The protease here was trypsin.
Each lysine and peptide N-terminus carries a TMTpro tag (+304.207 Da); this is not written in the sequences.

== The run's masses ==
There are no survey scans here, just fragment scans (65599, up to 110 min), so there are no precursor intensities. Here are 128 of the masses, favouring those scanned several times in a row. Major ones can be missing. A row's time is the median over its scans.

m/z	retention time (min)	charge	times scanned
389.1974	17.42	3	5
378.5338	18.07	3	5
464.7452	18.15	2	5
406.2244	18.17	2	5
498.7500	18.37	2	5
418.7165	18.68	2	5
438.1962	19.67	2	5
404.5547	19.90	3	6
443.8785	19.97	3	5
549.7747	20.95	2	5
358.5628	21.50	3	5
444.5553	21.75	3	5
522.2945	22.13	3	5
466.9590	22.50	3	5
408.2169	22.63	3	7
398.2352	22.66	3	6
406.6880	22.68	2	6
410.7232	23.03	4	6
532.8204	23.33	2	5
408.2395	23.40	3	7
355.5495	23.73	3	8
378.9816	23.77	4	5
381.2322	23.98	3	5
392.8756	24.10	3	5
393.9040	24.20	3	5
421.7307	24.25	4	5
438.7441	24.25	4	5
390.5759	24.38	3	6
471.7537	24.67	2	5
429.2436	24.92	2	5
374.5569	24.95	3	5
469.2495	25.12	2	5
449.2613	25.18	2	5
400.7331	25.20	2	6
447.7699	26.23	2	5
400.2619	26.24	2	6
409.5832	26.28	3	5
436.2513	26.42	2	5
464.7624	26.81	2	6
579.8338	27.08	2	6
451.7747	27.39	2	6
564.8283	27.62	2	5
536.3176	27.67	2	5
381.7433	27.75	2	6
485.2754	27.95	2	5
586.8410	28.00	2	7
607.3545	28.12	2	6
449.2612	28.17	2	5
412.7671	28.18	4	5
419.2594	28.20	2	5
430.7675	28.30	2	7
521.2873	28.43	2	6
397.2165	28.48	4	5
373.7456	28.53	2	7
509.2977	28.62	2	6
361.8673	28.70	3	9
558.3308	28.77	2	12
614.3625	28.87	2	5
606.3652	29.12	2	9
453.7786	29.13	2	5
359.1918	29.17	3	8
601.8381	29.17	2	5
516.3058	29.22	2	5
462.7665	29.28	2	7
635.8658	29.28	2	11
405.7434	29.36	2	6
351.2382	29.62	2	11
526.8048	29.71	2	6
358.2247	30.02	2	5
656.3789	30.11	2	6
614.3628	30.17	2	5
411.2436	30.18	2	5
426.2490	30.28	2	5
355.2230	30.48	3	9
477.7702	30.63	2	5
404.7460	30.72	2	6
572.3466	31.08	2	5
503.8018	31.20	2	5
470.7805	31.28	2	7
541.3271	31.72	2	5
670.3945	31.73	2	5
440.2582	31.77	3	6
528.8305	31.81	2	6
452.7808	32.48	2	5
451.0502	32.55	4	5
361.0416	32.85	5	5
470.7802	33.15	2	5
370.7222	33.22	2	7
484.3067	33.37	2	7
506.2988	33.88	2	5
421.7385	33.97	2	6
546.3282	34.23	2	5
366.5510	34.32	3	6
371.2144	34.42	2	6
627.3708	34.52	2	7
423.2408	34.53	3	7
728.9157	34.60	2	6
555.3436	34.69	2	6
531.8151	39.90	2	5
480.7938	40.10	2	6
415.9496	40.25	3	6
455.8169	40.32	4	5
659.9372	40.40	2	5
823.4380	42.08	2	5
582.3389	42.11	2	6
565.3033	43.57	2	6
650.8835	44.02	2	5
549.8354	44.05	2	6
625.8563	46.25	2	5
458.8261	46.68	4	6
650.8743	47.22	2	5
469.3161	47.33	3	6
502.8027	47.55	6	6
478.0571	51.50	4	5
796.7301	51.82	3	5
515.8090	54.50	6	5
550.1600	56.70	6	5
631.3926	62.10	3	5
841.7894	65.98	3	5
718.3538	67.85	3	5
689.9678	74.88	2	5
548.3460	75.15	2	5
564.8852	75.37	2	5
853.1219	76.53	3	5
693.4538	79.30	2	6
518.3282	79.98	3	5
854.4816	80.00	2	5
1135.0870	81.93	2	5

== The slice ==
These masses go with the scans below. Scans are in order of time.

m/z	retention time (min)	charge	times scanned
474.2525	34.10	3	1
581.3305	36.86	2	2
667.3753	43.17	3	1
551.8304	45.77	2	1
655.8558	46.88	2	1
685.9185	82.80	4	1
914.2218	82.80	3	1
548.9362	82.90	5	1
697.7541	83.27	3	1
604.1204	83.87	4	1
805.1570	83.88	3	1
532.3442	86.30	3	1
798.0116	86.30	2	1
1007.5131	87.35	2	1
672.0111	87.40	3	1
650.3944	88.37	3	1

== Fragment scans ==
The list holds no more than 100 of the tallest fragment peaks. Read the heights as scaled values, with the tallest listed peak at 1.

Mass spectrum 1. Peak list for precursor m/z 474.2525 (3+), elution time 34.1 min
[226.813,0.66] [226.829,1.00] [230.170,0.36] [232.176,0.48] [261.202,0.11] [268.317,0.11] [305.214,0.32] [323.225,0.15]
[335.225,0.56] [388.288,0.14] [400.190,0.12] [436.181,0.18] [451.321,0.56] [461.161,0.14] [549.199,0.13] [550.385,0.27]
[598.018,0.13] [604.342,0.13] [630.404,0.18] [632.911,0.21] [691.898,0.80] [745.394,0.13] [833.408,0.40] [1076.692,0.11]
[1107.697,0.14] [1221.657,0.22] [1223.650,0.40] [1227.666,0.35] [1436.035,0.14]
Match: unassigned

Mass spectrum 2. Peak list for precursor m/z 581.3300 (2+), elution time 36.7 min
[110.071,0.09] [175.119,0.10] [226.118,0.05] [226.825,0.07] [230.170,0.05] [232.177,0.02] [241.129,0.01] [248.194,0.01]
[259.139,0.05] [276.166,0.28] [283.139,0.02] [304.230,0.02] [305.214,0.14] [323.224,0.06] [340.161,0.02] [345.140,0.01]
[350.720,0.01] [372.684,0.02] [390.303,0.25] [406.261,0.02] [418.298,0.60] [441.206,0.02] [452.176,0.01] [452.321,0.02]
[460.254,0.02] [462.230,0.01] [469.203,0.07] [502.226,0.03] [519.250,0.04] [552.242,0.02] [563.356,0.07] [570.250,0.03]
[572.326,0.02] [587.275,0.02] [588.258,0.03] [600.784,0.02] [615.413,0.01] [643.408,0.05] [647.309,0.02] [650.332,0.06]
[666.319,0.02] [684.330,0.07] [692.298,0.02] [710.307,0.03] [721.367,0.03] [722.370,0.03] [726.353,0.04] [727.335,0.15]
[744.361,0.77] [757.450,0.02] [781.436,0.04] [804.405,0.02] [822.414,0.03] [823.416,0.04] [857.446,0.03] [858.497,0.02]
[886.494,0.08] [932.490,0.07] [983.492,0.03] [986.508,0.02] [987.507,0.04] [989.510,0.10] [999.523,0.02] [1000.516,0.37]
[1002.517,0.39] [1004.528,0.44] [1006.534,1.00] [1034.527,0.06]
Match: IPQGGETR
Reliability: confident
Could also be: none
Fragment matches: 175.12 [y1] | 276.17 [y2] | 462.23 [y4] | 519.25 [y5] | 647.31 [y6] | 744.36 [y7] | 372.68 [y7++] | 418.30 [b1] | 643.41 [b3] | 757.45 [b5] | 886.49 [b6] | 259.14 [y2-NH3] | 502.23 [y5-NH3] | 726.35 [y7-H2O] | 727.34 [y7-NH3] | 390.30 [a1] | 615.41 [a3] | 858.50 [a6] | 572.33 [precursor-H2O++] | 283.14 [internal PQG] | 340.16 [internal PQGG] | 345.14 [internal GGET] | 469.20 [internal PQGGE] | 570.25 [internal PQGGET] | 305.21 [intact tag]

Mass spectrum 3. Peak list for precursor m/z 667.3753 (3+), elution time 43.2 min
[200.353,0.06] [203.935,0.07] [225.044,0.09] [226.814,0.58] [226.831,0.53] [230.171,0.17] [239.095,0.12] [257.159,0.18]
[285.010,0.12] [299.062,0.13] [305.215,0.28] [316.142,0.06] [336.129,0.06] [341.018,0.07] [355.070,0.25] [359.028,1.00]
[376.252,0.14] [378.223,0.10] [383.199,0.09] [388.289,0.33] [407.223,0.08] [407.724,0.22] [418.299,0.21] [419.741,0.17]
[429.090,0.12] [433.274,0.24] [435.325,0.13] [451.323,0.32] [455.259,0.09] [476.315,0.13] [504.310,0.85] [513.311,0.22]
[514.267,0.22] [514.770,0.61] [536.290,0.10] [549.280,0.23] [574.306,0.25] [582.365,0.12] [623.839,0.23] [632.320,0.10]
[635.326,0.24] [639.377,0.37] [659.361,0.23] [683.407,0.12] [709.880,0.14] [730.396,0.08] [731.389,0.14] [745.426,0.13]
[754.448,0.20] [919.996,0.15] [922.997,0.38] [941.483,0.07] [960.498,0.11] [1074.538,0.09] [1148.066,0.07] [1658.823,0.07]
Match: ERQQETAVATMK
Reliability: confident
Could also be: none
Fragment matches: 451.32 [y1] | 582.37 [y2] | 683.41 [y3] | 754.45 [y4] | 513.31 [y7++] | 574.31 [b7++] | 623.84 [b8++] | 659.36 [b9++] | 709.88 [b10++] | 305.22 [intact tag]

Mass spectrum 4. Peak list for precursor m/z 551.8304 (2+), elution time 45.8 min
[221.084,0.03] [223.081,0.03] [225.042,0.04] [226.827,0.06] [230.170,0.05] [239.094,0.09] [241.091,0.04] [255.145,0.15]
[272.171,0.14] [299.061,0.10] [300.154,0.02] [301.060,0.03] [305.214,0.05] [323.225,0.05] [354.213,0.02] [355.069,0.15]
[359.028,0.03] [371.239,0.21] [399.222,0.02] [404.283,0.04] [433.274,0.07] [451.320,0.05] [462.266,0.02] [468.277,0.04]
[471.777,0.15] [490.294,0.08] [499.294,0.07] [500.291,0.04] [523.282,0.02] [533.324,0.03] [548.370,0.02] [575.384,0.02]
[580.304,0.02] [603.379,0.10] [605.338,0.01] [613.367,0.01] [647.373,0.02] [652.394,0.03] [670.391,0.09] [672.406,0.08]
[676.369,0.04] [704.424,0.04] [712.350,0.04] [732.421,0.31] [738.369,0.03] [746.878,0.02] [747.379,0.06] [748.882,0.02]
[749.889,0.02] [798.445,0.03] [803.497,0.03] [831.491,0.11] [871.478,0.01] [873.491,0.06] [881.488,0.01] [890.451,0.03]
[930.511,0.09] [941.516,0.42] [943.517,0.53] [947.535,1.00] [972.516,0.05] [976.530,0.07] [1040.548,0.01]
Match: QGIEVPR
Reliability: fairly confident
Could also be: none
Fragment matches: 272.17 [y2] | 371.24 [y3] | 613.37 [y5] | 670.39 [y6] | 433.27 [b1] | 490.29 [b2] | 603.38 [b3] | 732.42 [b4] | 831.49 [b5] | 255.15 [y2-NH3] | 354.21 [y3-NH3] | 575.38 [a3] | 704.42 [a4] | 803.50 [a5] | 300.15 [internal GIE] | 399.22 [internal GIEV] | 305.21 [intact tag]

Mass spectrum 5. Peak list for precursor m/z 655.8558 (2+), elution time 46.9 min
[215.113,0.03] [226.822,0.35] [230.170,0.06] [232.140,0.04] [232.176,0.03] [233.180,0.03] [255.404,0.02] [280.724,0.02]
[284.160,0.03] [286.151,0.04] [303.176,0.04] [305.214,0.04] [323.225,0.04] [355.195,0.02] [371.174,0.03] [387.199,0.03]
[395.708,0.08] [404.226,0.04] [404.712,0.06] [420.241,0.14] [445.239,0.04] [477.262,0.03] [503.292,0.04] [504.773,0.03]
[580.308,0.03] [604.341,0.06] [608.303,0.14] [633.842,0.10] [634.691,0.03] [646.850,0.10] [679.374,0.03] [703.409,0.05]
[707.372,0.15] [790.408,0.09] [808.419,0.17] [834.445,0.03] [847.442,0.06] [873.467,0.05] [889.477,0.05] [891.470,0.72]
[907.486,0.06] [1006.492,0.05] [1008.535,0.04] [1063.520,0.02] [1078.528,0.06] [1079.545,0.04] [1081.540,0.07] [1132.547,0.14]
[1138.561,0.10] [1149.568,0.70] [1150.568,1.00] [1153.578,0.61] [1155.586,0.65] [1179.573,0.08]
Match: DGMVTVTAGR
Reliability: confident
Could also be: none
Fragment matches: 232.14 [y2] | 303.18 [y3] | 404.23 [y4] | 503.29 [y5] | 604.34 [y6] | 703.41 [y7] | 834.45 [y8] | 891.47 [y9] | 420.24 [b1] | 477.26 [b2] | 608.30 [b3] | 707.37 [b4] | 808.42 [b5] | 907.49 [b6] | 1008.54 [b7] | 215.11 [y2-NH3] | 286.15 [y3-NH3] | 387.20 [y4-NH3] | 873.47 [y9-H2O] | 790.41 [b5-H2O] | 889.48 [b6-H2O] | 580.31 [a3] | 679.37 [a4] | 646.85 [precursor-H2O++] | 305.21 [intact tag]

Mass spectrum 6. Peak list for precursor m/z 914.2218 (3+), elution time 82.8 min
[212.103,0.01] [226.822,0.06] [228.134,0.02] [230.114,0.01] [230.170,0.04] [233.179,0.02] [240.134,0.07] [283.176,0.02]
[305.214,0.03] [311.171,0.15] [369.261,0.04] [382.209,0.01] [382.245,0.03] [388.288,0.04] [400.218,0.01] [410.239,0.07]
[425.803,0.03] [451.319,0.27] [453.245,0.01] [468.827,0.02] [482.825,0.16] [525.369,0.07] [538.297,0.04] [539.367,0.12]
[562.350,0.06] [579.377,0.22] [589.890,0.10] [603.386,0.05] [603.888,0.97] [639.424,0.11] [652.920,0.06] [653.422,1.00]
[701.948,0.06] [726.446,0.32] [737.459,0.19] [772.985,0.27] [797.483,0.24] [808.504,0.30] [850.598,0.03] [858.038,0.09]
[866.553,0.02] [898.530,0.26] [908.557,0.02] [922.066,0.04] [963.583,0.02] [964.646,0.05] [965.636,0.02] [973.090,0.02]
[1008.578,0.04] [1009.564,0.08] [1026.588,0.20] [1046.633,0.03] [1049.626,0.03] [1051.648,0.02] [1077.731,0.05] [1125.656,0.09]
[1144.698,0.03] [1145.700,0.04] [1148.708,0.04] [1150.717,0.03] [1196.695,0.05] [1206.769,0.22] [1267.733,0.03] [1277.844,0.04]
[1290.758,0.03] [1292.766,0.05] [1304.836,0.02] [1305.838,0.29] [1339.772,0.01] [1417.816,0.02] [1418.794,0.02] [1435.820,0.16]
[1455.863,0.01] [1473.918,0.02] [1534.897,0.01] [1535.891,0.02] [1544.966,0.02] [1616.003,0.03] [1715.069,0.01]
Match: KLNIEVPAAAVQTAFQK
Reliability: confident
Could also be: none
Fragment matches: 451.32 [y1] | 579.38 [y2] | 726.45 [y3] | 797.48 [y4] | 898.53 [y5] | 1026.59 [y6] | 1125.66 [y7] | 1196.70 [y8] | 1267.73 [y9] | 1435.82 [y11] | 1534.90 [y12] | 369.26 [b1++] | 850.60 [b2] | 425.80 [b2++] | 964.65 [b3] | 482.83 [b3++] | 1077.73 [b4] | 539.37 [b4++] | 1206.77 [b5] | 603.89 [b5++] | 1305.84 [b6] | 653.42 [b6++] | 701.95 [b7++] | 1473.92 [b8] | 1544.97 [b9] | 772.99 [b9++] | 1616.00 [b10] | 808.50 [b10++] | 1715.07 [b11] | 858.04 [b11++] | 922.07 [b12++] | 562.35 [y2-NH3] | 1008.58 [y6-H2O] | 1009.56 [y6-NH3] | 1417.82 [y11-H2O] | 1418.79 [y11-NH3] | 963.58 [b13-H2O++] | 1277.84 [a6] | 212.10 [internal QT-H2O] | 228.13 [internal LN] | 230.11 [internal QT] | 240.13 [internal PAA] | 311.17 [internal PAAA] | 400.22 [internal AVQT] | 410.24 [internal PAAAV] | 538.30 [internal PAAAVQ] | 305.21 [intact tag] | 1535.89 [y12 13C]

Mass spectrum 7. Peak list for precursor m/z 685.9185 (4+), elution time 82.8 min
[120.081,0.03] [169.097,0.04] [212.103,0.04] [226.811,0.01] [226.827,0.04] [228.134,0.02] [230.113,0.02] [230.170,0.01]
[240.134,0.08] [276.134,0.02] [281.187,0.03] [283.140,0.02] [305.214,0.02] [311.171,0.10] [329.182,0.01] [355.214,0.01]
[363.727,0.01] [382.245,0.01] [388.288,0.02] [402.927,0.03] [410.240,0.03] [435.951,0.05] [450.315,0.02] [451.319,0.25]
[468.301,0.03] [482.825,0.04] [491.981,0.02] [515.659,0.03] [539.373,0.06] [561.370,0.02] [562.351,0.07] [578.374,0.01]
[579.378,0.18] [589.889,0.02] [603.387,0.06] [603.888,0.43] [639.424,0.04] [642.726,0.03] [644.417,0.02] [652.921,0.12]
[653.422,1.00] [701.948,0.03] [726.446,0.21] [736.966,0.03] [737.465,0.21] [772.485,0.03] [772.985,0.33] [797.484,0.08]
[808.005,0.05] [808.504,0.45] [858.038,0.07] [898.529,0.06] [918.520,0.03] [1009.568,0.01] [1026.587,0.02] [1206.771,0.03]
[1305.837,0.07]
The same neutral mass as scan 6, at another charge and at about the same time. Recurring here: scan 6's b10++, b11++, y1, y2, y3, y4, y5 and y6.
Match: KLNIEVPAAAVQTAFQK
Reliability: confident
Could also be: none
Fragment matches: 451.32 [y1] | 579.38 [y2] | 726.45 [y3] | 363.73 [y3++] | 797.48 [y4] | 898.53 [y5] | 1026.59 [y6] | 482.83 [b3++] | 1206.77 [b5] | 603.89 [b5++] | 1305.84 [b6] | 653.42 [b6++] | 701.95 [b7++] | 737.47 [b8++] | 772.99 [b9++] | 808.50 [b10++] | 858.04 [b11++] | 561.37 [y2-H2O] | 562.35 [y2-NH3] | 355.21 [y3-NH3++] | 1009.57 [y6-NH3] | 644.42 [b6-H2O++] | 169.10 [internal PA] | 212.10 [internal QT-H2O] | 228.13 [internal LN] | 230.11 [internal QT] | 240.13 [internal PAA] | 276.13 [internal FQ] | 311.17 [internal PAAA] | 329.18 [internal VQT] | 410.24 [internal PAAAV] | 120.08 [immonium F] | 305.21 [intact tag]

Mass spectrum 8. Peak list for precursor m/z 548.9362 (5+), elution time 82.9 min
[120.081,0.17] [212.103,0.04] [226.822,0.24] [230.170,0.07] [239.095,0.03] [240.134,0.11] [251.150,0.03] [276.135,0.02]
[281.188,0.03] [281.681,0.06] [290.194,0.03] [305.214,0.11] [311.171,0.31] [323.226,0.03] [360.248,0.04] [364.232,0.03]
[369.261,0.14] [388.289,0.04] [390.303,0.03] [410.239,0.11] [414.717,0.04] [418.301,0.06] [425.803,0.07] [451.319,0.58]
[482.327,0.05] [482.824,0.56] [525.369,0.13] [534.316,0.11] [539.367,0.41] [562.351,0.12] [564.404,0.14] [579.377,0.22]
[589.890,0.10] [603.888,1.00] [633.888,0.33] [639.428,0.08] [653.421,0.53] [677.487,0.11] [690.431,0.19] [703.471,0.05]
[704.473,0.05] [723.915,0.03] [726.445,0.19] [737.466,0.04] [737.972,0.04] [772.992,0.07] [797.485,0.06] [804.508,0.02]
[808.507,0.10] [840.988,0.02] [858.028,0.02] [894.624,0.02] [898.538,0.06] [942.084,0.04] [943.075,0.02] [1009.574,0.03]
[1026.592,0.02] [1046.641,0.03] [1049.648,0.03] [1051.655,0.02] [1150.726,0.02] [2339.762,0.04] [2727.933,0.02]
Same neutral mass as scan 7, in a different charge state and at about the same time. Recurring here: scan 7's b9++, b10++, y1, y2, y3, y4, y5 and y6.
Match: KLNIEVPAAAVQTAFQK
Reliability: confident
Could also be: none
Fragment matches: 451.32 [y1] | 579.38 [y2] | 290.19 [y2++] | 726.45 [y3] | 797.49 [y4] | 898.54 [y5] | 1026.59 [y6] | 369.26 [b1++] | 425.80 [b2++] | 482.82 [b3++] | 539.37 [b4++] | 603.89 [b5++] | 653.42 [b6++] | 737.47 [b8++] | 772.99 [b9++] | 808.51 [b10++] | 562.35 [y2-NH3] | 281.68 [y2-NH3++] | 240.13 [internal PAA] | 276.14 [internal FQ] | 311.17 [internal PAAA] | 410.24 [internal PAAAV] | 120.08 [immonium F] | 305.21 [intact tag] | 737.97 [b8++ 13C]

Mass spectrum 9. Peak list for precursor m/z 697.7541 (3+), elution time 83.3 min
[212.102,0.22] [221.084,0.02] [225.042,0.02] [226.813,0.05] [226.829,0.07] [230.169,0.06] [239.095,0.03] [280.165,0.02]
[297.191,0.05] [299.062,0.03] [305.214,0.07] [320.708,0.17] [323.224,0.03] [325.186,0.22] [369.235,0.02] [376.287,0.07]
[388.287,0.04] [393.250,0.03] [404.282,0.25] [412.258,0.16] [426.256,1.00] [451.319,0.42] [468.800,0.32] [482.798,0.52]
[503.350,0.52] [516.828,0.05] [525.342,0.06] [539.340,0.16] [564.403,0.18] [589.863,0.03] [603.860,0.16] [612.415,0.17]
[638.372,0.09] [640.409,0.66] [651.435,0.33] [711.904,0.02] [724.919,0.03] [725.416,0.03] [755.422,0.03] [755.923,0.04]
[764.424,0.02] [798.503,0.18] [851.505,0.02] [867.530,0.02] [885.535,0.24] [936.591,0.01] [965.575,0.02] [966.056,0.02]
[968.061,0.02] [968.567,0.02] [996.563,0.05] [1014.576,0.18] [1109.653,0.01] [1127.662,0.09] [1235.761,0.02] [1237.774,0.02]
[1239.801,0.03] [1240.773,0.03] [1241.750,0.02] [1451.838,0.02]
Match: VVHPNLLESFSLK
Reliability: confident
Could also be: none
Fragment matches: 451.32 [y1] | 564.40 [y2] | 651.44 [y3] | 798.50 [y4] | 885.54 [y5] | 1014.58 [y6] | 1127.66 [y7] | 1451.84 [y10] | 404.28 [b1] | 503.35 [b2] | 640.41 [b3] | 320.71 [b3++] | 369.24 [b4++] | 851.51 [b5] | 426.26 [b5++] | 482.80 [b6++] | 539.34 [b7++] | 603.86 [b8++] | 764.42 [b11++] | 867.53 [y5-H2O] | 996.56 [y6-H2O] | 1109.65 [y7-H2O] | 638.37 [b9-H2O++] | 711.90 [b10-H2O++] | 755.42 [b11-H2O++] | 376.29 [a1] | 612.42 [a3] | 212.10 [internal PN] | 325.19 [internal PNL] | 305.21 [intact tag] | 755.92 [b11-H2O++ 13C]

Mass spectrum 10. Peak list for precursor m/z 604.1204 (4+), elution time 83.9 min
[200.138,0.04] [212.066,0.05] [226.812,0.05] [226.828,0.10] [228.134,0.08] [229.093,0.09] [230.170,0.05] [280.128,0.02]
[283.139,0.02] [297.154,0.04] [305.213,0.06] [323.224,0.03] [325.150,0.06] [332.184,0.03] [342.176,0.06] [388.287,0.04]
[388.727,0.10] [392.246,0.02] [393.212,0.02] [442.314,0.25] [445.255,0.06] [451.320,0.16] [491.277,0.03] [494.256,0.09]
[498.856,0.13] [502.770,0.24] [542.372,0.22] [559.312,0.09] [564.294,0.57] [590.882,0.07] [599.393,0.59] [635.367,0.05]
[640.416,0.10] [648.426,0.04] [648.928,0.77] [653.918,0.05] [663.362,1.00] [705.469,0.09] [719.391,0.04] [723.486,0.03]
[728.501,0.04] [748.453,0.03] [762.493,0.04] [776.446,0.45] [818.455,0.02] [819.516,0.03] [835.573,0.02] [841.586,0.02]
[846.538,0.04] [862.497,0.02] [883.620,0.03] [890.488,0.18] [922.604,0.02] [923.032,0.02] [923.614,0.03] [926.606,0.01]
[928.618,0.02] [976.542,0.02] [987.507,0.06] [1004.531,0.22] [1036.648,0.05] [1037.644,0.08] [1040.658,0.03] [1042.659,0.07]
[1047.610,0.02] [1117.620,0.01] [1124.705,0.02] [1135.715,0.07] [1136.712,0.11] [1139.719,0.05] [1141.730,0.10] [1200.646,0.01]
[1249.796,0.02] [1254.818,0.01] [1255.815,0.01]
Match: SGDVLNNIVNSIKK
Reliability: confident
Could also be: none
Fragment matches: 451.32 [y1] | 883.62 [y2] | 442.31 [y2++] | 498.86 [y3++] | 542.37 [y4++] | 599.39 [y5++] | 648.93 [y6++] | 705.47 [y7++] | 762.49 [y8++] | 819.52 [y9++] | 392.25 [b1] | 564.29 [b3] | 663.36 [b4] | 776.45 [b5] | 890.49 [b6] | 1004.53 [b7] | 1117.62 [b8] | 590.88 [y5-NH3++] | 640.42 [y6-NH3++] | 987.51 [b7-NH3] | 635.37 [a4] | 748.45 [a5] | 862.50 [a6] | 976.54 [a7] | 200.14 [internal LN-CO] | 228.13 [internal LN] | 229.09 [internal NN] | 342.18 [internal LNN] | 305.21 [intact tag]

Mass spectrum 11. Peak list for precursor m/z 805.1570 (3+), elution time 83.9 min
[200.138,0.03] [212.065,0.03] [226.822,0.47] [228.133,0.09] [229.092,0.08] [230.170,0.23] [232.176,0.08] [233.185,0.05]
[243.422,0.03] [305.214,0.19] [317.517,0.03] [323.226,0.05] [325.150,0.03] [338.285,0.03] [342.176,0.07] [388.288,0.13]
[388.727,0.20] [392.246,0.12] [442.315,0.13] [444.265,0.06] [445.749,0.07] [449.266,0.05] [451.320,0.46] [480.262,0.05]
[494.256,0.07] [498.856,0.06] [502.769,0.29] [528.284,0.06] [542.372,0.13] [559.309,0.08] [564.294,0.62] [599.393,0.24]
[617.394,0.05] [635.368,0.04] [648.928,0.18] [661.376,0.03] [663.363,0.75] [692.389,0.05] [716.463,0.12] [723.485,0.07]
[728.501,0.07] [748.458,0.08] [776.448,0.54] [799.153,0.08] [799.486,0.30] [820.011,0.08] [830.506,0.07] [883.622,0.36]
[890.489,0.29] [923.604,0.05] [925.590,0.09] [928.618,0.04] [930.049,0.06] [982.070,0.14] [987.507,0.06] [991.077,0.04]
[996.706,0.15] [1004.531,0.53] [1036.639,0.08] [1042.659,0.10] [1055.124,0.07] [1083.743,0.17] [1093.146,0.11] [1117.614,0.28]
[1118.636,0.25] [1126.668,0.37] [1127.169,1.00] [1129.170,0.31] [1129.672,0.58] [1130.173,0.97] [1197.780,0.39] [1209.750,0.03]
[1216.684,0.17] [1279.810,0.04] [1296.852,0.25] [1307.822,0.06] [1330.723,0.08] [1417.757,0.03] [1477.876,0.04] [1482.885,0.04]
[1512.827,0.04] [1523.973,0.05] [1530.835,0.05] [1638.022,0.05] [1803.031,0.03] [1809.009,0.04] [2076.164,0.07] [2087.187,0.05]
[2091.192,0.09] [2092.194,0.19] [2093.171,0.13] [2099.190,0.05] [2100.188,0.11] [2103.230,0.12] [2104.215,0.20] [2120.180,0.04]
Same neutral mass as scan 10, at another charge and at about the same time. Shared peaks include that scan's b8, y1, y2, y2++, y3++, y4++, y5++ and y6++.
Match: SGDVLNNIVNSIKK
Reliability: confident
Could also be: none
Fragment matches: 451.32 [y1] | 883.62 [y2] | 442.32 [y2++] | 996.71 [y3] | 498.86 [y3++] | 1083.74 [y4] | 542.37 [y4++] | 1197.78 [y5] | 599.39 [y5++] | 1296.85 [y6] | 648.93 [y6++] | 1523.97 [y8] | 1638.02 [y9] | 925.59 [y11++] | 617.39 [y11+++] | 392.25 [b1] | 449.27 [b2] | 564.29 [b3] | 663.36 [b4] | 776.45 [b5] | 890.49 [b6] | 1004.53 [b7] | 1117.61 [b8] | 1216.68 [b9] | 1330.72 [b10] | 1417.76 [b11] | 1530.84 [b12] | 982.07 [b13++] | 1279.81 [y6-NH3] | 987.51 [b7-NH3] | 1512.83 [b12-H2O] | 635.37 [a4] | 799.15 [precursor-H2O+++] | 799.49 [precursor-NH3+++] | 200.14 [internal LN-CO] | 228.13 [internal LN] | 229.09 [internal NN] | 342.18 [internal LNN] | 305.21 [intact tag]

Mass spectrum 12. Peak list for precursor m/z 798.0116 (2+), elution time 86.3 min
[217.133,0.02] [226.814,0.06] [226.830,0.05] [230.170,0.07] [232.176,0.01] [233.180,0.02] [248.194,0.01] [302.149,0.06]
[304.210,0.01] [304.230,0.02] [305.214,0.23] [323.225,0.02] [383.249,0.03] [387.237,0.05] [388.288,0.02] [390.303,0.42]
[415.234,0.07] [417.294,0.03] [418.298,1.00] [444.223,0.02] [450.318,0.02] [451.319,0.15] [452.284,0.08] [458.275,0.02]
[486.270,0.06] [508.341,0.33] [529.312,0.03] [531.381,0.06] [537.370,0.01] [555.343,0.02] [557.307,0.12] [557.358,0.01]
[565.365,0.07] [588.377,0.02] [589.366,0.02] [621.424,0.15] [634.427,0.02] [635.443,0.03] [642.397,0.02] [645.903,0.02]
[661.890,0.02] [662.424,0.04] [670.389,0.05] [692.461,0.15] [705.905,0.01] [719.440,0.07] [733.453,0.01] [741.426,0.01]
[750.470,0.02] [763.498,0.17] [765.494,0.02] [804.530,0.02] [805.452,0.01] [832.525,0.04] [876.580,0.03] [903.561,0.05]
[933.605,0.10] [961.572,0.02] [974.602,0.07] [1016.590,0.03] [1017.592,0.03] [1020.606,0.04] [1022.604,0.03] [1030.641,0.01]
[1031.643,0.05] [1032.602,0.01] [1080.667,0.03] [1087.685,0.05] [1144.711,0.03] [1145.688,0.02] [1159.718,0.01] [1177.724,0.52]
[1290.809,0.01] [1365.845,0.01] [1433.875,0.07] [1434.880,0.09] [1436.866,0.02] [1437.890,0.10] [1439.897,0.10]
Match: IPFGIAAIGK
Reliability: confident
Could also be: none
Fragment matches: 451.32 [y1] | 508.34 [y2] | 621.42 [y3] | 692.46 [y4] | 763.50 [y5] | 876.58 [y6] | 933.61 [y7] | 1080.67 [y8] | 1177.72 [y9] | 589.37 [y9++] | 418.30 [b1] | 662.42 [b3] | 719.44 [b4] | 832.53 [b5] | 903.56 [b6] | 974.60 [b7] | 1087.69 [b8] | 1144.71 [b9] | 390.30 [a1] | 634.43 [a3] | 804.53 [a5] | 302.15 [internal PFG] | 415.23 [internal PFGI] | 486.27 [internal PFGIA] | 557.31 [internal PFGIAA] | 305.21 [intact tag]

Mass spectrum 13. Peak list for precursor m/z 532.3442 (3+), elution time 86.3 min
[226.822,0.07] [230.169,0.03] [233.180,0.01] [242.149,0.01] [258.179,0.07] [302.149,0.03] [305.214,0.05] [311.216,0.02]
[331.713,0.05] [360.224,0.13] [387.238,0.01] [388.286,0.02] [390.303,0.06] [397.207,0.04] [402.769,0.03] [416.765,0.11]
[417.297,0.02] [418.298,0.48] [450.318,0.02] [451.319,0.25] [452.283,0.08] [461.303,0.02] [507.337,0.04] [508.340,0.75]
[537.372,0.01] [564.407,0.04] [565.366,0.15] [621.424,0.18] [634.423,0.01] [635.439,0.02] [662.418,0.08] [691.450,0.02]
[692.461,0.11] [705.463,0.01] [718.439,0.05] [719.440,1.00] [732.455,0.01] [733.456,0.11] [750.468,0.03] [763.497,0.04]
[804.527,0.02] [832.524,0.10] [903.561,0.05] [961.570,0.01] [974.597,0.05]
Same neutral mass as scan 12, at another charge and at about the same time. The peaks in common include scan 12's b5, b6, b7, y1, y2, y3, y4 and y5.
Match: IPFGIAAIGK
Reliability: confident
Could also be: none
Fragment matches: 451.32 [y1] | 508.34 [y2] | 621.42 [y3] | 311.22 [y3++] | 692.46 [y4] | 763.50 [y5] | 418.30 [b1] | 662.42 [b3] | 719.44 [b4] | 832.52 [b5] | 903.56 [b6] | 974.60 [b7] | 390.30 [a1] | 634.42 [a3] | 691.45 [a4] | 804.53 [a5] | 242.15 [internal GIA] | 302.15 [internal PFG] | 305.21 [intact tag]

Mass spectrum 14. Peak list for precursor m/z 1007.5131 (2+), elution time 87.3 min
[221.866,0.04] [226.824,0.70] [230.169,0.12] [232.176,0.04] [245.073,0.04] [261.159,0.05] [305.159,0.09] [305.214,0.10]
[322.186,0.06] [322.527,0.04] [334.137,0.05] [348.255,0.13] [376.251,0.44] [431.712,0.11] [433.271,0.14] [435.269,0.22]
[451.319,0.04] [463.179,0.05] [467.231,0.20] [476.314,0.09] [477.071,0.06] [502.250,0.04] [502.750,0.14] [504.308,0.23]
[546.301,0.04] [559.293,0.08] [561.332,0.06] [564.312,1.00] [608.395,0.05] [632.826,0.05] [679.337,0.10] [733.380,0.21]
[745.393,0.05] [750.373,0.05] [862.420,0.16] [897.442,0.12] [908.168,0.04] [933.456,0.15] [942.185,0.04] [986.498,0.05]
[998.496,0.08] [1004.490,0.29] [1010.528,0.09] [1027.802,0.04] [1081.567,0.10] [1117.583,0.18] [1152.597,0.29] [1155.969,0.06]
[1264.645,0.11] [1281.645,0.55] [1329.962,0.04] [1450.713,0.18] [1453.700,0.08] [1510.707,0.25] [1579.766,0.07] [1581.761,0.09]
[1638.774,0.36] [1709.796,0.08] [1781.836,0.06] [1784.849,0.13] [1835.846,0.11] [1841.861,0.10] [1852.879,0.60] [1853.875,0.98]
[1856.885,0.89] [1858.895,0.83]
Match: AGAGGDEAALFADELFR
Reliability: confident
Could also be: none
Fragment matches: 322.19 [y2] | 435.27 [y3] | 564.31 [y4] | 679.34 [y5] | 750.37 [y6] | 897.44 [y7] | 1010.53 [y8] | 1081.57 [y9] | 1152.60 [y10] | 1281.65 [y11] | 1453.70 [y13] | 1510.71 [y14] | 1581.76 [y15] | 1638.77 [y16] | 376.25 [b1] | 433.27 [b2] | 504.31 [b3] | 561.33 [b4] | 733.38 [b6] | 862.42 [b7] | 933.46 [b8] | 1004.49 [b9] | 1117.58 [b10] | 1264.65 [b11] | 1450.71 [b13] | 1579.77 [b14] | 305.16 [y2-NH3] | 546.30 [y4-H2O] | 986.50 [b9-H2O] | 348.26 [a1] | 476.31 [a3] | 998.50 [precursor-H2O++] | 261.16 [internal LF] | 334.14 [internal FAD] | 463.18 [internal FADE] | 305.21 [intact tag]

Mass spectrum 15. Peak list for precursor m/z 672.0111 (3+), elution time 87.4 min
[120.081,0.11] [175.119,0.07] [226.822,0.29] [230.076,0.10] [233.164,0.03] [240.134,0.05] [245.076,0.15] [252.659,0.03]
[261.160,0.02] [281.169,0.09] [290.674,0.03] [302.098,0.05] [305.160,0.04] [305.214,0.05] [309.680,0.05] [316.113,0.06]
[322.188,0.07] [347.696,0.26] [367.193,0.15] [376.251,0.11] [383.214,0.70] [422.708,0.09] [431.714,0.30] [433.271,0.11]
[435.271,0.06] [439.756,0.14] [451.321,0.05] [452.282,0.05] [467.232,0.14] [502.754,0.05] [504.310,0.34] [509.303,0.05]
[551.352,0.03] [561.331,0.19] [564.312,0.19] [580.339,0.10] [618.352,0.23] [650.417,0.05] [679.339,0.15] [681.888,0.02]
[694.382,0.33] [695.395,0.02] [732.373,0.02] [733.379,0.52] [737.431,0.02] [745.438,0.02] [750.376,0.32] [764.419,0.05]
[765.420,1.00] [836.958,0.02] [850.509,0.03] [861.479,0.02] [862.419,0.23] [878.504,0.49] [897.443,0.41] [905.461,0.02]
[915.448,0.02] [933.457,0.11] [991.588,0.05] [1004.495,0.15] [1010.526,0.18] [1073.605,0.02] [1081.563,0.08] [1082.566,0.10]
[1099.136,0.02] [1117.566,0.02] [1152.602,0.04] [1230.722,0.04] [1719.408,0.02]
The same neutral mass as scan 14, in a different charge state and at about the same time. The peaks in common include scan 14's y3, y4, y5, y6, y7, y8, y9 and y10.
Match: AGAGGDEAALFADELFR
Reliability: confident
Could also be: none
Fragment matches: 175.12 [y1] | 322.19 [y2] | 435.27 [y3] | 564.31 [y4] | 679.34 [y5] | 750.38 [y6] | 897.44 [y7] | 1010.53 [y8] | 1081.56 [y9] | 1152.60 [y10] | 376.25 [b1] | 433.27 [b2] | 504.31 [b3] | 561.33 [b4] | 618.35 [b5] | 733.38 [b6] | 862.42 [b7] | 933.46 [b8] | 1004.50 [b9] | 305.16 [y2-NH3] | 915.45 [b8-H2O] | 905.46 [a8] | 230.08 [internal GGD] | 233.16 [internal LF-CO] | 245.08 [internal DE] | 261.16 [internal LF] | 302.10 [internal GDE] | 316.11 [internal DEA] | 120.08 [immonium F] | 305.21 [intact tag] | 1082.57 [y9 13C]

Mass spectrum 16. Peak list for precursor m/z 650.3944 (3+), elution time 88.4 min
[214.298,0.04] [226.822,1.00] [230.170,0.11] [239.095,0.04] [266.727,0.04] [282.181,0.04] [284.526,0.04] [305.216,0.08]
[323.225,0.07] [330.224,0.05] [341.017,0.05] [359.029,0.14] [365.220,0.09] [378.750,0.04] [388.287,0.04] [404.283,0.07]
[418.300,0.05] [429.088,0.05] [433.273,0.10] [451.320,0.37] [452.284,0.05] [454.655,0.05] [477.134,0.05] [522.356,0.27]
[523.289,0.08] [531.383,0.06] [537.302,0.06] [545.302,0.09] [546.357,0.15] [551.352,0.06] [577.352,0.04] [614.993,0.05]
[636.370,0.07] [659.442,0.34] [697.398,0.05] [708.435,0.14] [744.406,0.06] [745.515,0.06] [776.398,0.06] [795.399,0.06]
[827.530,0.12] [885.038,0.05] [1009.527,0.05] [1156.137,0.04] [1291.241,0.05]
Match: QLLPALTEAWAK
Reliability: confident
Could also be: none
Fragment matches: 451.32 [y1] | 522.36 [y2] | 708.44 [y3] | 433.27 [b1] | 546.36 [b2] | 659.44 [b3] | 827.53 [b5] | 282.18 [internal LPA] | 305.22 [intact tag]

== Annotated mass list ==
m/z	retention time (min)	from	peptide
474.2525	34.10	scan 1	unassigned
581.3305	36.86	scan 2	IPQGGETR
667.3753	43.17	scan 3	ERQQETAVATMK
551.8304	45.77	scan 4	QGIEVPR
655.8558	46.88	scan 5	DGMVTVTAGR
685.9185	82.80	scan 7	KLNIEVPAAAVQTAFQK
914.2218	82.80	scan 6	KLNIEVPAAAVQTAFQK
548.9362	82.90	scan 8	KLNIEVPAAAVQTAFQK
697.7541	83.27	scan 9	VVHPNLLESFSLK
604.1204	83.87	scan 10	SGDVLNNIVNSIKK
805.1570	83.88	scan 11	SGDVLNNIVNSIKK
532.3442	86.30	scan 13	IPFGIAAIGK
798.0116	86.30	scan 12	IPFGIAAIGK
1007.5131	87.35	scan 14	AGAGGDEAALFADELFR
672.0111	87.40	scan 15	AGAGGDEAALFADELFR
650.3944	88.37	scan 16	QLLPALTEAWAK